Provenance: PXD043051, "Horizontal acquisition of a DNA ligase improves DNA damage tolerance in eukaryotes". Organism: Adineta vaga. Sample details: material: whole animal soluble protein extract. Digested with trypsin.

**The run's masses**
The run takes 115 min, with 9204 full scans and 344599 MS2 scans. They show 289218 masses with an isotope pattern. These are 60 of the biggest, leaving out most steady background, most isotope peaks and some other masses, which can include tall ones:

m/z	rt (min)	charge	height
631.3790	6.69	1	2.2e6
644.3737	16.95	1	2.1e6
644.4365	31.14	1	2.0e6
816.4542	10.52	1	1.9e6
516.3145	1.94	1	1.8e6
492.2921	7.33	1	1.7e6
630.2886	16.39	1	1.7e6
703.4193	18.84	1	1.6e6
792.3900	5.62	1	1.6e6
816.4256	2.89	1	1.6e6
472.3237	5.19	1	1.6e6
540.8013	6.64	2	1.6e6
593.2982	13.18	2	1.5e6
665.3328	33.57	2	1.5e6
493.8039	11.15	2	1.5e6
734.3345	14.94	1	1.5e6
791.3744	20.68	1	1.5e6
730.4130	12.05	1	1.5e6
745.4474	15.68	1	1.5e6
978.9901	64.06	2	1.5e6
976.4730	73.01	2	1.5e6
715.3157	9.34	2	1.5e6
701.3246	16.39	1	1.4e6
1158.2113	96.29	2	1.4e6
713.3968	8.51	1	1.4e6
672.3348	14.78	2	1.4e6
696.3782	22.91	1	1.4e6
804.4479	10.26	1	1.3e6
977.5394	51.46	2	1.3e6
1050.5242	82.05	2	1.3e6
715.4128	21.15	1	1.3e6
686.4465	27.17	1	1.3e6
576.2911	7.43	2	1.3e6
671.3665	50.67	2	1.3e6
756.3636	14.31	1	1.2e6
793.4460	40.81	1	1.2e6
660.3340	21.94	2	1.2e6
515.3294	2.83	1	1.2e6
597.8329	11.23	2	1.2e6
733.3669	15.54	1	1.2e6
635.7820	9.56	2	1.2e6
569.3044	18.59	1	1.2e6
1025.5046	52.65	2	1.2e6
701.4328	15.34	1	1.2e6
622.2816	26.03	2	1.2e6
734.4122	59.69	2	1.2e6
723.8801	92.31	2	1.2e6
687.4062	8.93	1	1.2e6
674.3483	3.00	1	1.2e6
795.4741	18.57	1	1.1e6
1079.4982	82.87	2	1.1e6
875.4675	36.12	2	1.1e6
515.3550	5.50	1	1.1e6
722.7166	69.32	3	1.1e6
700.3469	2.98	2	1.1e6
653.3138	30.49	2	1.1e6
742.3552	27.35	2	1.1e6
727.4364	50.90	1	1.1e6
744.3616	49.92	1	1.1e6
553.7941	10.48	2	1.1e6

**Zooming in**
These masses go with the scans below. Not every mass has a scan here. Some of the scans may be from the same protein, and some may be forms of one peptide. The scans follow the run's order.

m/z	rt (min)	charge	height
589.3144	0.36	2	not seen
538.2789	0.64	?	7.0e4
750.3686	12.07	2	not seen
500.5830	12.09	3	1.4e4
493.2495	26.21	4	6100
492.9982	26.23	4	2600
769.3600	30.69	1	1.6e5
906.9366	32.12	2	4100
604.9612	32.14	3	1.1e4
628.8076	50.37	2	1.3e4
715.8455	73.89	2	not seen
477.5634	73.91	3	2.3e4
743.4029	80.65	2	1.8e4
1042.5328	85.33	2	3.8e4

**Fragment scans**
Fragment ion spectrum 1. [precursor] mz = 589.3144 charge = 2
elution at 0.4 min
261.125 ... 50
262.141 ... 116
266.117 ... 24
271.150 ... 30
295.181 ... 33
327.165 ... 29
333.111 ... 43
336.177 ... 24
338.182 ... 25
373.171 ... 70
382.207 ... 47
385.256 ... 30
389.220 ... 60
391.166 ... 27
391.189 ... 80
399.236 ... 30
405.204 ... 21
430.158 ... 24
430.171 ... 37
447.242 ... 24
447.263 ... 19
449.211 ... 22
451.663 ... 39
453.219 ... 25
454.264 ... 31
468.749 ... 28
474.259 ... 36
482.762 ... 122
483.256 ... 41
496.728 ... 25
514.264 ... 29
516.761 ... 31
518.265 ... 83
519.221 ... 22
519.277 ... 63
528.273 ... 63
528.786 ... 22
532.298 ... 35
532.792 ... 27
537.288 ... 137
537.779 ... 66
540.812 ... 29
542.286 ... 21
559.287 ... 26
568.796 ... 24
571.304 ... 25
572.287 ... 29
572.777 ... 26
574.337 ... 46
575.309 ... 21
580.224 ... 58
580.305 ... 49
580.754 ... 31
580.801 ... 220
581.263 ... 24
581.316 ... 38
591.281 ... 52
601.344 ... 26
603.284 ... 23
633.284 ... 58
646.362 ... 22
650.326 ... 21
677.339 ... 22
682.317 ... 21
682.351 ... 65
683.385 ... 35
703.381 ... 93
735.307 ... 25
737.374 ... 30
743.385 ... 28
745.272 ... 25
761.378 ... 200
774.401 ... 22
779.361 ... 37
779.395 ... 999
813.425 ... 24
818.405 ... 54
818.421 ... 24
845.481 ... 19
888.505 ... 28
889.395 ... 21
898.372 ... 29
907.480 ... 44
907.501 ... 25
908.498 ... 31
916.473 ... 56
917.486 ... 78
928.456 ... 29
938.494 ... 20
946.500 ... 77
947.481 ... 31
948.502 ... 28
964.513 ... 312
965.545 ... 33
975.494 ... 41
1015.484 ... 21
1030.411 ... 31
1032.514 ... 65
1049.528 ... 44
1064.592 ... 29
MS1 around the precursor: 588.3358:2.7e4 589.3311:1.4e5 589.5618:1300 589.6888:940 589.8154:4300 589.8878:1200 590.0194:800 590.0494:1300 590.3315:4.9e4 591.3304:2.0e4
Sequences that fit:
- NVGKPYKEDK, confident, 99%
Protein: a variant or close relative of BRO1 domain-containing protein (EDS130_LOCUS3707, A0A813RCR8, Adineta ricciae)
Peaks accounted for: y2 (262.141), y3 (391.189), y4 (519.277), y5 (682.351), y6 (779.395), y7 (907.480), y8 (964.513), y8²⁺ (482.762), y9²⁺ (532.298), b4 (399.236), b8 (916.473), y3-H2O (373.171), y6-H2O (761.378), y8-H2O (946.500), y8-NH3 (947.481), b4-NH3 (382.207), p-H2O²⁺ (580.305), p-NH3²⁺ (580.801), PY internal (261.125), KPY internal (389.220), PYKE internal (518.265)

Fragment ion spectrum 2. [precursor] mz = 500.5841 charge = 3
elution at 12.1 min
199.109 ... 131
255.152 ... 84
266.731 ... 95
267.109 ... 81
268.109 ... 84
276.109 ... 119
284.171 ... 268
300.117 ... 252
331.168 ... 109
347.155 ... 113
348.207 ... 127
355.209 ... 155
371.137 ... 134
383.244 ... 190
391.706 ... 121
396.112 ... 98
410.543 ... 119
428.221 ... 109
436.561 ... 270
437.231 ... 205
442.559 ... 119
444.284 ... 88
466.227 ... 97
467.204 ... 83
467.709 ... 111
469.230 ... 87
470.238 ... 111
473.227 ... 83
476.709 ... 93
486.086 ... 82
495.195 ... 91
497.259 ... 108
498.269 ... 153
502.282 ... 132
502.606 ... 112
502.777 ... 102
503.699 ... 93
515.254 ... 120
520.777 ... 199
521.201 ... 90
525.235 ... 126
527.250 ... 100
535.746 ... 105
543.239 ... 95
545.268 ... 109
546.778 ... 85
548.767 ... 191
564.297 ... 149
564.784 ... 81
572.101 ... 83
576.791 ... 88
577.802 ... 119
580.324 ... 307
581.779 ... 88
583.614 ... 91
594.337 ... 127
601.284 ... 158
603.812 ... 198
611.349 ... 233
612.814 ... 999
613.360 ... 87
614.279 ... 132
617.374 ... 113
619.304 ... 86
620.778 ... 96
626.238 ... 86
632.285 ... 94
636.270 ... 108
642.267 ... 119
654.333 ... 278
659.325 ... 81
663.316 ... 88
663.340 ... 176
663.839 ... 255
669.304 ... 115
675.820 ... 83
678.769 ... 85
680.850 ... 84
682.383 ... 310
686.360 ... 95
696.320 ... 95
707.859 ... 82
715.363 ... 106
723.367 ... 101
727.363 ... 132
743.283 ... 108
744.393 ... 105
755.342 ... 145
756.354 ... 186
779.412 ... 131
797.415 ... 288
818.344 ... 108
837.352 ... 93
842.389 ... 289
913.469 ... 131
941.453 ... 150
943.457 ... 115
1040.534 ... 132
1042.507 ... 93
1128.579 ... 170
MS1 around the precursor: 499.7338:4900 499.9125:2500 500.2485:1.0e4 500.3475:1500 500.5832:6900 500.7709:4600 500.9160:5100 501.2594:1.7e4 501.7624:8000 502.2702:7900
Sequences that fit:
- SSTPSDKDALDVHK, confident, 99%
Protein: BRO1 domain-containing protein (EDS130_LOCUS3707, A0A813RCR8, Adineta ricciae)
Peaks accounted for: y2 (284.171), y3 (383.244), y4 (498.269), y5 (611.349), y6 (682.383), y7 (797.415), y9 (1040.534), y9²⁺ (520.777), y10²⁺ (564.297), y11²⁺ (612.814), y12²⁺ (663.340), y12³⁺ (442.559), b8 (818.344), y7-H2O (779.412), y11-H2O²⁺ (603.812), y12-H2O²⁺ (654.333), PSD internal (300.117), PSDKD internal (543.239), PSDKDA internal (614.279), y12²⁺ M+1 (663.839)

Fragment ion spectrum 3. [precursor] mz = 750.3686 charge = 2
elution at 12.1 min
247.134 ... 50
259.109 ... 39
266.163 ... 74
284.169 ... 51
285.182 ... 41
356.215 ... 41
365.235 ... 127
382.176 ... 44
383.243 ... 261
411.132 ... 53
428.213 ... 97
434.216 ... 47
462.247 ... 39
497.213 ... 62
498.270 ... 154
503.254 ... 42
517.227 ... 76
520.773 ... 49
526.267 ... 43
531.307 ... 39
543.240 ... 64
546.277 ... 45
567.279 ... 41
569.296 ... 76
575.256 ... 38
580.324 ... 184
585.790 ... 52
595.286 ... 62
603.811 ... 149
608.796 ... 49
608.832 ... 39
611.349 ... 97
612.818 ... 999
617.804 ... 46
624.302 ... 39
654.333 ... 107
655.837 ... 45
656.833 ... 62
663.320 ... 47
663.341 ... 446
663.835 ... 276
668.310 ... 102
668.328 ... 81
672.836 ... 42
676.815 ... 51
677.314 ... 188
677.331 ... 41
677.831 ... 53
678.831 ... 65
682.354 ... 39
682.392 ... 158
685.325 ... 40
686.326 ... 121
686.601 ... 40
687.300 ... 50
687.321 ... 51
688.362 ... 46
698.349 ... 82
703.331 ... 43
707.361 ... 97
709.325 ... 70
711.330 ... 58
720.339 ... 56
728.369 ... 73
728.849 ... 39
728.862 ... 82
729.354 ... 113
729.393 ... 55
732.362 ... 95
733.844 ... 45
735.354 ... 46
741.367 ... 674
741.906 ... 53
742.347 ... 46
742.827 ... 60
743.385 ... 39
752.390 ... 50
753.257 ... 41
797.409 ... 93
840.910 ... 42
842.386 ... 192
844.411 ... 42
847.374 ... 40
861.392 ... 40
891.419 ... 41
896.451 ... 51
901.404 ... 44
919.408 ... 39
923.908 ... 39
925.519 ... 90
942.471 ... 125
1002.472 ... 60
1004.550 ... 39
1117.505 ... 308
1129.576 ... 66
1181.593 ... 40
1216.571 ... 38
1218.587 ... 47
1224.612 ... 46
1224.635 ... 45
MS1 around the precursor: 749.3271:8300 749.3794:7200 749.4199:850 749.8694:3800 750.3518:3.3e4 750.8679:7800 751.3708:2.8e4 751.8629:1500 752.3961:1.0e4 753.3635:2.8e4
Same neutral mass as scan 2, in a different charge state and at about the same time. Recurring here: scan 2's y3, y4, y5, y6, y7, y9²⁺, y11²⁺ and y12²⁺.
Sequences that fit:
- SSTPSDKDALDVHK, confident, 99%
Protein: BRO1 domain-containing protein (EDS130_LOCUS3707, A0A813RCR8, Adineta ricciae)
Peaks accounted for: y2 (284.169), y3 (383.243), y4 (498.270), y5 (611.349), y6 (682.392), y7 (797.409), y8 (925.519), y9²⁺ (520.773), y11 (1224.612), y11²⁺ (612.818), y12²⁺ (663.341), b7 (703.331), b10 (1002.472), b11 (1117.505), b12 (1216.571), b12²⁺ (608.796), b13²⁺ (677.314), y2-H2O (266.163), y11-H2O²⁺ (603.811), y12-H2O²⁺ (654.333), y13-NH3²⁺ (698.349), b7-H2O (685.325), b13-H2O²⁺ (668.310), p-H2O²⁺ (741.367), PSDK internal (428.213), PSDKD internal (543.240)

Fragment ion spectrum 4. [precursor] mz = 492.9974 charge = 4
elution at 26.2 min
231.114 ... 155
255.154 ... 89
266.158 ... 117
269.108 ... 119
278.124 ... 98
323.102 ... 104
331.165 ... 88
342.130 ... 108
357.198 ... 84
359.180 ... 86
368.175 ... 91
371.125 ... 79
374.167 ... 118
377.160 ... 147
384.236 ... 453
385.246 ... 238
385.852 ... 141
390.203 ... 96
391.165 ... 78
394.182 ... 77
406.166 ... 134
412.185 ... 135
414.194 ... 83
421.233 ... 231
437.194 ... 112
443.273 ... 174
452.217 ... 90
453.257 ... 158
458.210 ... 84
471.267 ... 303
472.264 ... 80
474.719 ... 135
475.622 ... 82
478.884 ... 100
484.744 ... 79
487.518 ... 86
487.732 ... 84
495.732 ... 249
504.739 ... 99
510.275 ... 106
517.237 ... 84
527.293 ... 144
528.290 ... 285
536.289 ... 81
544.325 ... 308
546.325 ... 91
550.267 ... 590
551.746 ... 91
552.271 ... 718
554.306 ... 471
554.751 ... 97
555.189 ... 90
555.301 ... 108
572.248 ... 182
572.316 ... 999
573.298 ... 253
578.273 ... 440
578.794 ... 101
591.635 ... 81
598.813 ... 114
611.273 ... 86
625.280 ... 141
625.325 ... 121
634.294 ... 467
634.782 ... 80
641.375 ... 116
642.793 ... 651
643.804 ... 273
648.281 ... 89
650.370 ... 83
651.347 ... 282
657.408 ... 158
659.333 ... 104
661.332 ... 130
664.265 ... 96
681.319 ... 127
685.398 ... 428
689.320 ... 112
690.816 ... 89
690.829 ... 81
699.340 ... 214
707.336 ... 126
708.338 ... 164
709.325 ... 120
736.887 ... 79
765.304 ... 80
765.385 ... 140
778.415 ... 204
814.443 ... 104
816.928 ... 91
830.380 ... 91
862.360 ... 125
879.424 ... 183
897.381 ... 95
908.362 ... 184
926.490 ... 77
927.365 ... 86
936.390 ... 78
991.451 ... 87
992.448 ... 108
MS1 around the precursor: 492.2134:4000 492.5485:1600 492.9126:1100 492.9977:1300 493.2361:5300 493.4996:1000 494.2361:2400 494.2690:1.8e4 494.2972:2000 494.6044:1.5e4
Sequences that fit:
- RVQSTIEFENNVMHHK, confident, 99%
Protein: BRO1 domain-containing protein (EDS130_LOCUS3707, A0A813RCR8, Adineta ricciae)
Peaks accounted for: y3 (421.233), y4 (552.271), y5 (651.347), y6 (765.385), y7 (879.424), y8²⁺ (504.739), y9²⁺ (578.273), y9³⁺ (385.852), y10²⁺ (642.793), y11²⁺ (699.340), b3 (384.236), b4 (471.267), b5 (572.316), b6 (685.398), b7 (814.443), y8-NH3 (991.451), y8-H2O²⁺ (495.732), y11-NH3²⁺ (690.816), b4-H2O (453.257), b5-H2O (554.306), a4 (443.273), a5 (544.325), a6 (657.408), VMH internal (368.175), IEF internal (390.203), FEN internal (391.165), MHH internal (406.166), y8-NH3 M+1 (992.448)

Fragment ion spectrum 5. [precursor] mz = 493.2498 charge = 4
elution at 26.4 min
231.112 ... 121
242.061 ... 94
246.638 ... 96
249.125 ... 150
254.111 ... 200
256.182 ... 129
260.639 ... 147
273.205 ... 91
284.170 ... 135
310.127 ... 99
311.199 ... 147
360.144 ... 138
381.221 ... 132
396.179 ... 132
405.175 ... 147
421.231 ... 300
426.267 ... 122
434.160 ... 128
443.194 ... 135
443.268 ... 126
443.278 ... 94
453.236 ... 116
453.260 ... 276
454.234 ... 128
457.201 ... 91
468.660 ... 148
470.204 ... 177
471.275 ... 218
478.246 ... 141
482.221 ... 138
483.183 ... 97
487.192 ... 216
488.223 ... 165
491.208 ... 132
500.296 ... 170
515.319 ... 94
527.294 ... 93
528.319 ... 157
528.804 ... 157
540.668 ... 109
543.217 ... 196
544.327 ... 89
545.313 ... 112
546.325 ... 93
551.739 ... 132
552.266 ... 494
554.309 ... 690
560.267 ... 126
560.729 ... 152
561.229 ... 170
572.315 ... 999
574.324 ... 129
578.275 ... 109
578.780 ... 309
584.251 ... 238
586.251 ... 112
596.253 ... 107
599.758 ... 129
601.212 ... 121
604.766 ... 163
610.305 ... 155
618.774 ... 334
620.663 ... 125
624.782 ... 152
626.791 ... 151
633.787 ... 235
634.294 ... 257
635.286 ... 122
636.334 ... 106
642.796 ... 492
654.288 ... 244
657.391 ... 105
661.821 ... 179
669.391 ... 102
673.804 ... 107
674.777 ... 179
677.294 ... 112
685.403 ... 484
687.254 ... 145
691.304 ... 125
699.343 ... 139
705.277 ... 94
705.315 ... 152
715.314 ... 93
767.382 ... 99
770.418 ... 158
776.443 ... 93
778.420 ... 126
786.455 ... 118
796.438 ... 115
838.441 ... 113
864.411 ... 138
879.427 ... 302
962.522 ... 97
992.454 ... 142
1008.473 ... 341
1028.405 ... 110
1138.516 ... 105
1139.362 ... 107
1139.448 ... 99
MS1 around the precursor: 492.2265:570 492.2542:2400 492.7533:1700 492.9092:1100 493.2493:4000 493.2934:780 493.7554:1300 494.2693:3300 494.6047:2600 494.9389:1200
Sequences that fit:
- RVQSTIEFENNVMHHK at M+1, confident, 99%
Protein: BRO1 domain-containing protein (EDS130_LOCUS3707, A0A813RCR8, Adineta ricciae)
Peaks accounted for: y2 (284.170), y3 (421.231), y4 (552.266), y7 (879.427), y8 (1008.473), y9²⁺ (578.275), y10²⁺ (642.796), y11²⁺ (699.343), b4 (471.275), b5 (572.315), b6 (685.403), y9-NH3 (1138.516), y10-H2O²⁺ (633.787), b4-H2O (453.260), b5-H2O (554.309), b7-H2O (796.438), a4 (443.278), NVMH internal (482.221), y9²⁺ M+1 (578.780), y10-H2O²⁺ M+1 (634.294)

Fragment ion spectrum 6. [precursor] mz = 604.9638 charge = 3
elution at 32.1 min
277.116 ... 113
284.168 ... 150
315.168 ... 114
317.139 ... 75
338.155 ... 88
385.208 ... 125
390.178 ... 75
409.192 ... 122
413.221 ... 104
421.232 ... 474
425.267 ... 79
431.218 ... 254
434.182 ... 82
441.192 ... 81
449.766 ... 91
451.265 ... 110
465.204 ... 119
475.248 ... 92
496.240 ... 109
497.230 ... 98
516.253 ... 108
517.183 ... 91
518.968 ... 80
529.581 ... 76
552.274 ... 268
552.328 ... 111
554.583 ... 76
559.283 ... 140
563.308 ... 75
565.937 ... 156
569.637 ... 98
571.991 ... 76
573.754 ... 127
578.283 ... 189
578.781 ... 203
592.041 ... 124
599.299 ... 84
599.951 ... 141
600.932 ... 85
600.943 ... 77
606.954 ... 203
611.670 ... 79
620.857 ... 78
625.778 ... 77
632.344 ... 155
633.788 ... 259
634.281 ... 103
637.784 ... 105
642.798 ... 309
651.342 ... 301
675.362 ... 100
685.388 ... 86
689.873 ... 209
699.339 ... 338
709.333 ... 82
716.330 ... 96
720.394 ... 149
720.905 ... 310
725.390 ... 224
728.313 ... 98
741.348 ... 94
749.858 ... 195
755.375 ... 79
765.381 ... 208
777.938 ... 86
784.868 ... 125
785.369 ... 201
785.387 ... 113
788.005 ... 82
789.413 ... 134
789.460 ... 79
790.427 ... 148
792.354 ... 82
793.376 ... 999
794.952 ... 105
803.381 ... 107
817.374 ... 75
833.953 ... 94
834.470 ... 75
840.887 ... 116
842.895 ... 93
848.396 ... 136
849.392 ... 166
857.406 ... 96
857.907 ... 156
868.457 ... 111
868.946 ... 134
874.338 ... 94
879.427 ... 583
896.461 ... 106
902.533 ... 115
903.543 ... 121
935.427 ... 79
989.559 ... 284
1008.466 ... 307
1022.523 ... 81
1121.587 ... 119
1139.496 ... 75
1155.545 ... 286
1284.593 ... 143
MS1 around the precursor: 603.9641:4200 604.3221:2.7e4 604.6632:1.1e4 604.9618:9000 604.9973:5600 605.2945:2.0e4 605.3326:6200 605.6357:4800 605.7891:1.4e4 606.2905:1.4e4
Relative to scan 4, this peptide measures about 156.09 Da lighter. Recurring here: scan 4's y3, y4, y5, y6, y7, y9²⁺, y10²⁺ and y11²⁺. Shifted by that mass: that scan's b4 to 315.168 (b3 here).
Sequences that fit:
- VQSTIEFENNVMHHK, confident, 99%
Protein: BRO1 domain-containing protein (EDS130_LOCUS3707, A0A813RCR8, Adineta ricciae)
Peaks accounted for: y2 (284.168), y3 (421.232), y4 (552.274), y5 (651.342), y6 (765.381), y7 (879.427), y8 (1008.466), y9 (1155.545), y9²⁺ (578.283), y10 (1284.593), y10²⁺ (642.798), y11²⁺ (699.339), y12²⁺ (749.858), y13²⁺ (793.376), y14²⁺ (857.406), b3 (315.168), y10-H2O²⁺ (633.788), y10-NH3²⁺ (634.281), y12-NH3²⁺ (741.348), y13-NH3²⁺ (784.868), y14-H2O²⁺ (848.396), STIE internal (431.218), y9²⁺ M+1 (578.781), y13-NH3²⁺ M+1 (785.369), y14²⁺ M+1 (857.907)

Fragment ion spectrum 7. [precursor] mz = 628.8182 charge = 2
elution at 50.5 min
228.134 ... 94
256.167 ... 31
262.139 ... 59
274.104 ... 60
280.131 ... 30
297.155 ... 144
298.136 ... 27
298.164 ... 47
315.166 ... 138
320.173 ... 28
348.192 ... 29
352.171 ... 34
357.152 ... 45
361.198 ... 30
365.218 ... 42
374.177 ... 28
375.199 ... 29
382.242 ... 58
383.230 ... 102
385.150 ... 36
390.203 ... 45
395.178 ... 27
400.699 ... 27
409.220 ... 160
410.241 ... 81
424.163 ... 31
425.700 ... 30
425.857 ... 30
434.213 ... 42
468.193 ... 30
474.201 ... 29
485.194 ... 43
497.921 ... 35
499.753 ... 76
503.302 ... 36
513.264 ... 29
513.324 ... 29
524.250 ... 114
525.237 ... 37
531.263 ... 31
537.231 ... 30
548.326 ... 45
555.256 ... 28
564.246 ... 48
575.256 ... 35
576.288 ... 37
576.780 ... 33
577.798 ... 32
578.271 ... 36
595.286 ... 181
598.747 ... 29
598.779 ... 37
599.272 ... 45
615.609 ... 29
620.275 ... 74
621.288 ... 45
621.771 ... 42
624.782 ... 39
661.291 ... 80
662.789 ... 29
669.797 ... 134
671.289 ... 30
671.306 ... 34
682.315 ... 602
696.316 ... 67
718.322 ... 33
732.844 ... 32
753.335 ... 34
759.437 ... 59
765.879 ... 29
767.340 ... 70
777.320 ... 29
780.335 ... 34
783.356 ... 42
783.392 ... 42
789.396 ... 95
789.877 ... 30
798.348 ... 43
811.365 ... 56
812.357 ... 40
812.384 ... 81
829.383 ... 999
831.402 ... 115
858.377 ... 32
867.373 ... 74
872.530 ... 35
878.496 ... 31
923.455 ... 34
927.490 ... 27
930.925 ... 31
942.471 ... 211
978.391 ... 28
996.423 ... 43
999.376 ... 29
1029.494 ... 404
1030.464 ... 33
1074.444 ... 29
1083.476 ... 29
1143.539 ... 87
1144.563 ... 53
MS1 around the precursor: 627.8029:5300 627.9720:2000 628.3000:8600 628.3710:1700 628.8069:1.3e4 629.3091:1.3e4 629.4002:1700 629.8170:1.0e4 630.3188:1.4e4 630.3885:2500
Sequences that fit:
- LNSLFSADAYR, confident, 99%
Protein: BRO1 domain-containing protein (EDS130_LOCUS3707, A0A813RCR8, Adineta ricciae)
Peaks accounted for: y3 (409.220), y4 (524.250), y5 (595.286), y6 (682.315), y7 (829.383), y8 (942.471), y9 (1029.494), y10 (1143.539), b2 (228.134), b3 (315.166), y2-H2O (320.173), y7-H2O (811.365), y7-NH3 (812.357), b3-H2O (297.155), b3-NH3 (298.136), b4-H2O (410.241), b8-NH3 (831.402), SAD internal (274.104), SLF internal (348.192)
Another precursor seems to contribute: FLENGFDVC(cam)R/2 at m/z 628.79, with b3 (390.203), y5 (696.316), y6 (753.335), y7 (867.373), y8 (996.423)

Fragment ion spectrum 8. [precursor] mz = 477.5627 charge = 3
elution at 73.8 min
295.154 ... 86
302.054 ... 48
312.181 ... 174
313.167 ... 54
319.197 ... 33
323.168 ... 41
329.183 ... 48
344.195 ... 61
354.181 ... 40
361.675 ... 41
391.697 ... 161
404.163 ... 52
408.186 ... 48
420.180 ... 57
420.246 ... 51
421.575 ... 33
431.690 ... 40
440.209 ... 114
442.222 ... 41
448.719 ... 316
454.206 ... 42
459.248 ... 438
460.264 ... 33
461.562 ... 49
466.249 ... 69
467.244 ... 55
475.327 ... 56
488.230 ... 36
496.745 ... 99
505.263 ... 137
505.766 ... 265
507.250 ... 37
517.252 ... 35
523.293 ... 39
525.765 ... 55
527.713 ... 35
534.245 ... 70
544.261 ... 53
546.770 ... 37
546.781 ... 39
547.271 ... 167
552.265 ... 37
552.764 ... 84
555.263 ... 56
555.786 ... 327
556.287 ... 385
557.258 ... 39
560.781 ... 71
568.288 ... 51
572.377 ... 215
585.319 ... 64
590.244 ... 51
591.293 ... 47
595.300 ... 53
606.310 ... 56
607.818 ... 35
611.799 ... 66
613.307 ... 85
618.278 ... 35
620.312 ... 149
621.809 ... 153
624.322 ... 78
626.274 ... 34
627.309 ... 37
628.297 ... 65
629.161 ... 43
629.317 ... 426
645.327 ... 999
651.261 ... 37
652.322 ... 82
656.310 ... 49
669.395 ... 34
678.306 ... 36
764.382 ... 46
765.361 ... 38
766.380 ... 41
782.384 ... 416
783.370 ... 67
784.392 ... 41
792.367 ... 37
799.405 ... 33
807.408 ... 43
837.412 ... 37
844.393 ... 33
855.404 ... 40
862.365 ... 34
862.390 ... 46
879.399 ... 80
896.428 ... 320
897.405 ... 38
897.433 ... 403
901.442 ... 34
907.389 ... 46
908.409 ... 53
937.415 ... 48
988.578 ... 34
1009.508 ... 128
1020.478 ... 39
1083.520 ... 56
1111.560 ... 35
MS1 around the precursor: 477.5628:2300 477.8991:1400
Sequences that fit:
- (ac)-MFTINHWFHR, confident, 99%
Protein: BRO1 domain-containing protein (EDS130_LOCUS3707, A0A813RCR8, Adineta ricciae)
Peaks accounted for: y2 (312.181), y3 (459.248), y4 (645.327), y4²⁺ (323.168), y5 (782.384), y5²⁺ (391.697), y6 (896.428), y6²⁺ (448.719), y7 (1009.508), y7²⁺ (505.263), y8²⁺ (555.786), y9²⁺ (629.317), y2-NH3 (295.154), y3-NH3 (442.222), y4-NH3 (628.297), y5-NH3 (765.361), y6-NH3 (879.399), y6-NH3²⁺ (440.209), y7-NH3²⁺ (496.745), y8-H2O²⁺ (546.781), y8-NH3²⁺ (547.271), y9-H2O²⁺ (620.312), b3-H2O (404.163), b4-H2O (517.252), TIN internal (329.183), y8²⁺ M+1 (556.287)

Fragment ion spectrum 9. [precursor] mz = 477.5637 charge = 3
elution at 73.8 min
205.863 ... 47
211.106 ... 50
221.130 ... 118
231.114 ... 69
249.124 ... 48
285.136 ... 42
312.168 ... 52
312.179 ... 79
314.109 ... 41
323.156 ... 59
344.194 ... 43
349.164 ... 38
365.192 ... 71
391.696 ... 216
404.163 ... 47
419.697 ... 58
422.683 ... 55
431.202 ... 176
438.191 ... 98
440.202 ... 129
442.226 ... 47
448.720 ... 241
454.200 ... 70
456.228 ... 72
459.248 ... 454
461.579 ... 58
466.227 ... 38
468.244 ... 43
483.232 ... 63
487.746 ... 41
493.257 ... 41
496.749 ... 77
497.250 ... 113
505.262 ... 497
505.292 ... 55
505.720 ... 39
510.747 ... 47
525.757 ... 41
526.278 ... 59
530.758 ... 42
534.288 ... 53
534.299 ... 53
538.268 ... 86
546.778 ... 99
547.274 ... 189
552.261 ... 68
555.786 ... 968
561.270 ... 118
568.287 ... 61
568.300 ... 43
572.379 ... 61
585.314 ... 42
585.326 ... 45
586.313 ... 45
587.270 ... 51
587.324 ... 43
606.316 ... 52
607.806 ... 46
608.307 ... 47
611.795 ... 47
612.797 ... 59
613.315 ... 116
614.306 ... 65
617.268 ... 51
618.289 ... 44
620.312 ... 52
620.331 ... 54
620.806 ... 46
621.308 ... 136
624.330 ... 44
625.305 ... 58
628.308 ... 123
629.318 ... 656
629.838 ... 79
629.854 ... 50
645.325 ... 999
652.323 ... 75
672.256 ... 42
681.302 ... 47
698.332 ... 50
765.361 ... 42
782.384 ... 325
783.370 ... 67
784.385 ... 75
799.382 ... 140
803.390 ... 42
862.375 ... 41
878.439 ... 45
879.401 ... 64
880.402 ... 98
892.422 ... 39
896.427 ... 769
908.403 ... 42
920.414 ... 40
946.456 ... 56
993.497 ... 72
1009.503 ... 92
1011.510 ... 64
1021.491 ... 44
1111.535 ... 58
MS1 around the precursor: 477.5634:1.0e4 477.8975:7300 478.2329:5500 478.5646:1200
Same precursor as scan 8 and at about the same time. Shared peaks include scan 8's y5, y5²⁺, y6, y6²⁺, y7, y7²⁺, y8²⁺ and y9²⁺.
Sequences that fit:
- (ac)-MFTINHWFHR, confident, 99%
Protein: BRO1 domain-containing protein (EDS130_LOCUS3707, A0A813RCR8, Adineta ricciae)
Peaks accounted for: y2 (312.179), y3 (459.248), y4 (645.325), y5 (782.384), y5²⁺ (391.696), y6 (896.427), y6²⁺ (448.720), y7 (1009.503), y7²⁺ (505.262), y8²⁺ (555.786), y9²⁺ (629.318), y3-NH3 (442.226), y4-NH3 (628.308), y5-NH3 (765.361), y6-NH3 (879.401), y6-NH3²⁺ (440.202), y7-NH3²⁺ (496.749), y8-H2O²⁺ (546.778), y8-NH3²⁺ (547.274), y9-H2O²⁺ (620.312), y9-NH3²⁺ (620.806), b3-H2O (404.163), FT-CO internal (221.130), FT-H2O internal (231.114), FT internal (249.124), FH internal (285.136), INH internal (365.192), NHW internal (438.191)

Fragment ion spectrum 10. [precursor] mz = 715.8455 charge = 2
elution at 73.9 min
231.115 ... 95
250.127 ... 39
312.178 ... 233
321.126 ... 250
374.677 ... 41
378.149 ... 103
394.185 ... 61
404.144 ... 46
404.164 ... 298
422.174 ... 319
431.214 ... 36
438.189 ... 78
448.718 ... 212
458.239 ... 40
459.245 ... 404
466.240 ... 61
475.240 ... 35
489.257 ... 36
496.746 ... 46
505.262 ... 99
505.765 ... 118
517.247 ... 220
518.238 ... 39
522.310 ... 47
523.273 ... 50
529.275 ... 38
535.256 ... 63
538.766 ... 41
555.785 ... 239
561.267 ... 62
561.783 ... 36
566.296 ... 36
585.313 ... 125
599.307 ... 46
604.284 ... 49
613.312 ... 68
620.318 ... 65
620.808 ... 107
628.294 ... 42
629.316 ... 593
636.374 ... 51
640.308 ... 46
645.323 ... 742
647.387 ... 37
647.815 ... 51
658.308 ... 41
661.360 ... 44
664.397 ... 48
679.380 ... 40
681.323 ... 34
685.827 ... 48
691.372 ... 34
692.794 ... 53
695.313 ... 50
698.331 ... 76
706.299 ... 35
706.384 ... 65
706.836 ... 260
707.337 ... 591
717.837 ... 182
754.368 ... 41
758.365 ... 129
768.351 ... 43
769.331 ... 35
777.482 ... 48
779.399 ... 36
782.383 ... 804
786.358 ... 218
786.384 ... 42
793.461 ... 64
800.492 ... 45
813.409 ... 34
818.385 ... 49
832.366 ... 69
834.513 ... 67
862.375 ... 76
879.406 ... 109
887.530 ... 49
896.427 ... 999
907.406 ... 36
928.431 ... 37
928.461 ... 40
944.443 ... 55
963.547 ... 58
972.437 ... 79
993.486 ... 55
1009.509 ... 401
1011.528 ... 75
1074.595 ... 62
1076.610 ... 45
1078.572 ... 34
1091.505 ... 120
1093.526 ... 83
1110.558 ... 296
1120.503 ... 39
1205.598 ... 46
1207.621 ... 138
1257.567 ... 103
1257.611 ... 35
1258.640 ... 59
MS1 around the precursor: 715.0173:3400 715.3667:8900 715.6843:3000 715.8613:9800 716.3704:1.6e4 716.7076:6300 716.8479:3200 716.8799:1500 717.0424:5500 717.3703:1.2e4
Same neutral mass as scan 9, in a different charge state and at about the same time. Recurring here: that scan's y4, y5, y6, y6²⁺, y7, y7²⁺, y8²⁺ and y9²⁺.
Sequences that fit:
- (ac)-MFTINHWFHR, confident, 99%
Protein: BRO1 domain-containing protein (EDS130_LOCUS3707, A0A813RCR8, Adineta ricciae)
Peaks accounted for: y2 (312.178), y3 (459.245), y4 (645.323), y5 (782.383), y6 (896.427), y6²⁺ (448.718), y7 (1009.509), y7²⁺ (505.262), y8 (1110.558), y8²⁺ (555.785), y9²⁺ (629.316), b2 (321.126), b3 (422.174), b4 (535.256), b6 (786.358), b7 (972.437), y4-NH3 (628.294), y6-NH3 (879.406), y7-NH3²⁺ (496.746), y8-NH3 (1093.526), y9-NH3²⁺ (620.808), b3-H2O (404.164), b4-H2O (517.247), b6-H2O (768.351), b6-NH3 (769.331), a6 (758.365), a7 (944.443), p-H2O²⁺ (706.836), NHW internal (438.189), TINH internal (466.240), y7²⁺ M+1 (505.765)

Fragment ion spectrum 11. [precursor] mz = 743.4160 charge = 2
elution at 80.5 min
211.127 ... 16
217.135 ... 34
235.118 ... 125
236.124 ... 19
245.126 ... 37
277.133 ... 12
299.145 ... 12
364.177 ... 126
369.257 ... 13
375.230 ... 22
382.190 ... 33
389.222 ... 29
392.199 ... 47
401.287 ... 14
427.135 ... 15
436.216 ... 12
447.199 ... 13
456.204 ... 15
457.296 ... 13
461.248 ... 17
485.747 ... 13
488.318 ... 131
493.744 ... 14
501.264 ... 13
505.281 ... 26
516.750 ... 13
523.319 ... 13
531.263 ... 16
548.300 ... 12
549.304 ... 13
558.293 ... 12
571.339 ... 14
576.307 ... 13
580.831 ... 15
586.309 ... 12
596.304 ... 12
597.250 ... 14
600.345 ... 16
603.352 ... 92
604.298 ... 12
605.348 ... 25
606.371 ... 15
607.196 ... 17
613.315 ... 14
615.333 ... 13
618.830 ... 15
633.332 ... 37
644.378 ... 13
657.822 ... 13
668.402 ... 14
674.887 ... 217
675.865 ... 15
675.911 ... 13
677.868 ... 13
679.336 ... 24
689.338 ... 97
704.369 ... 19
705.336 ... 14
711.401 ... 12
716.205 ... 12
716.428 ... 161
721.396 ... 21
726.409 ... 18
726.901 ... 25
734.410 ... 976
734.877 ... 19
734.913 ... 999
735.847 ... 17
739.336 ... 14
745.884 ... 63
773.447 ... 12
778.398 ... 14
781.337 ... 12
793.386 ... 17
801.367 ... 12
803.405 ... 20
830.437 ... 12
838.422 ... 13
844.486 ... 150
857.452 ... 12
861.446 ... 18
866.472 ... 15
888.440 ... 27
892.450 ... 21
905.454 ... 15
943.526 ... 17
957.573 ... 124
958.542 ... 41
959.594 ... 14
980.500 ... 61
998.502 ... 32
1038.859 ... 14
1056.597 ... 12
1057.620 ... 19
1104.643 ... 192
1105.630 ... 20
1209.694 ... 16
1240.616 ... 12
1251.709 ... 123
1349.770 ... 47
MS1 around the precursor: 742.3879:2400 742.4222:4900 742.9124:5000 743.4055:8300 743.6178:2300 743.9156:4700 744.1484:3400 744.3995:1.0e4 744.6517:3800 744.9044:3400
Sequences that fit:
- HPFFLQLDSLIR, confident, 99%
Protein: BRO1 domain-containing protein (EDS130_LOCUS3707, A0A813RCR8, Adineta ricciae)
Peaks accounted for: y3 (401.287), y4 (488.318), y5 (603.352), y6 (716.428), y7 (844.486), y8 (957.573), y9 (1104.643), y10 (1251.709), y11²⁺ (674.887), b2 (235.118), b3 (382.190), b8 (998.502), y5-NH3 (586.309), b3-H2O (364.177), b7-NH3 (866.472), b8-H2O (980.500), p-H2O²⁺ (734.410), p-NH3²⁺ (734.913), PF-CO internal (217.135), PF internal (245.126), PFF internal (392.199), PFFL internal (505.281)

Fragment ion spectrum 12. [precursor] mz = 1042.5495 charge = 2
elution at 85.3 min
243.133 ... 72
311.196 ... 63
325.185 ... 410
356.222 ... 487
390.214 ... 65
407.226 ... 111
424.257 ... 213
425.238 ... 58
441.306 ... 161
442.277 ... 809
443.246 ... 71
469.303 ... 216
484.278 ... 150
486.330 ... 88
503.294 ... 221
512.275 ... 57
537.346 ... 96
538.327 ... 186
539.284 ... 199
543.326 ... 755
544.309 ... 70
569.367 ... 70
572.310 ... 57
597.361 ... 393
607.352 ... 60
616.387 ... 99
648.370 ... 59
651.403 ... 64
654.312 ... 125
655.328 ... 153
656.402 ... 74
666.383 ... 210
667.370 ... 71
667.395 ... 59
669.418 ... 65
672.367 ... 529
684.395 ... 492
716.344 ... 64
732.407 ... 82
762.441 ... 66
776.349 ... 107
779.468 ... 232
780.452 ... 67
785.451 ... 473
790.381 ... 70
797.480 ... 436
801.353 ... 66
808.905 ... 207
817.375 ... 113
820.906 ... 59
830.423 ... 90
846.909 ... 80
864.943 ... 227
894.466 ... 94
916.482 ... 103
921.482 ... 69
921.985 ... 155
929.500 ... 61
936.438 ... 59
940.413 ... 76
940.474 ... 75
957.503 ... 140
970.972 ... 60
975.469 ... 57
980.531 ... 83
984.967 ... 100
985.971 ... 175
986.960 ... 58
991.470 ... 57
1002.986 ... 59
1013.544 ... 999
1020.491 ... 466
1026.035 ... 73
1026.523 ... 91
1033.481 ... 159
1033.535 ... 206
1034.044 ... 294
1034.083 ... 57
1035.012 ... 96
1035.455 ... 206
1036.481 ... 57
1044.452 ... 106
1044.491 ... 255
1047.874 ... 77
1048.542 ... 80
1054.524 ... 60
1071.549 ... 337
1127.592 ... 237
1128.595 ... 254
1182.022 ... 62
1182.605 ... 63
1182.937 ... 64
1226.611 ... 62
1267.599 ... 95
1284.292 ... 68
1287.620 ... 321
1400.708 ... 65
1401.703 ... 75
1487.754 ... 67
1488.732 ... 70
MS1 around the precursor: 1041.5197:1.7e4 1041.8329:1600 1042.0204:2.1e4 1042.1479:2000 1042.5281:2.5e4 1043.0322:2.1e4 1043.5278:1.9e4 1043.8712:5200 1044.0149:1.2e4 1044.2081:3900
Sequences that fit:
- LELLQSLC(cam)NPTLETPTVR, fairly confident, 90%
Protein: BRO1 domain-containing protein (EDS130_LOCUS3707, A0A813RCR8, Adineta ricciae)
Peaks accounted for: y9 (1013.544), y10 (1127.592), y11 (1287.620), y12 (1400.708), y13 (1487.754), y15²⁺ (864.943), y16²⁺ (921.482), b2 (243.133), b3 (356.222), b4 (469.303), b5 (597.361), b6 (684.395), b7 (797.480), b8 (957.503), b9 (1071.549), b6-H2O (666.383), b6-NH3 (667.370), b7-H2O (779.468), b7-NH3 (780.452), b8-NH3 (940.474), b9-NH3 (1054.524), a4 (441.306), a5 (569.367), p-H2O²⁺ (1033.535), p-NH3²⁺ (1034.044), ELLQ internal (484.278), y10 M+1 (1128.595), y12 M+1 (1401.703)

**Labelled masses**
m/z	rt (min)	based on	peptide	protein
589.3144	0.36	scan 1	NVGKPYKEDK	a variant or close relative of BRO1 domain-containing protein (A0A813RCR8)
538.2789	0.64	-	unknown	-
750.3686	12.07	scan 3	SSTPSDKDALDVHK	BRO1 domain-containing protein (A0A813RCR8)
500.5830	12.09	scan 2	SSTPSDKDALDVHK	BRO1 domain-containing protein (A0A813RCR8)
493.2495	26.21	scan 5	RVQSTIEFENNVMHHK at M+1	BRO1 domain-containing protein (A0A813RCR8)
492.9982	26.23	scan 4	RVQSTIEFENNVMHHK	BRO1 domain-containing protein (A0A813RCR8)
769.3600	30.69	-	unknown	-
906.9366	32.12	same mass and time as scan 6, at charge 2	VQSTIEFENNVMHHK	BRO1 domain-containing protein (A0A813RCR8)
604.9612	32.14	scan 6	VQSTIEFENNVMHHK	BRO1 domain-containing protein (A0A813RCR8)
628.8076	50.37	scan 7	LNSLFSADAYR	BRO1 domain-containing protein (A0A813RCR8)
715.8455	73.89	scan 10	(ac)-MFTINHWFHR	BRO1 domain-containing protein (A0A813RCR8)
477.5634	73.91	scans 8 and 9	(ac)-MFTINHWFHR	BRO1 domain-containing protein (A0A813RCR8)
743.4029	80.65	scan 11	HPFFLQLDSLIR	BRO1 domain-containing protein (A0A813RCR8)
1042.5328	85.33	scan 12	LELLQSLC(cam)NPTLETPTVR	BRO1 domain-containing protein (A0A813RCR8)

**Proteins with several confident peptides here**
- Scans 1, 2, 3, 4, 5, 6, 7, 8, 9, 10, 11 and 12: 8 peptides of BRO1 domain-containing protein (EDS130_LOCUS3707, A0A813RCR8, Adineta ricciae) or of its close relatives.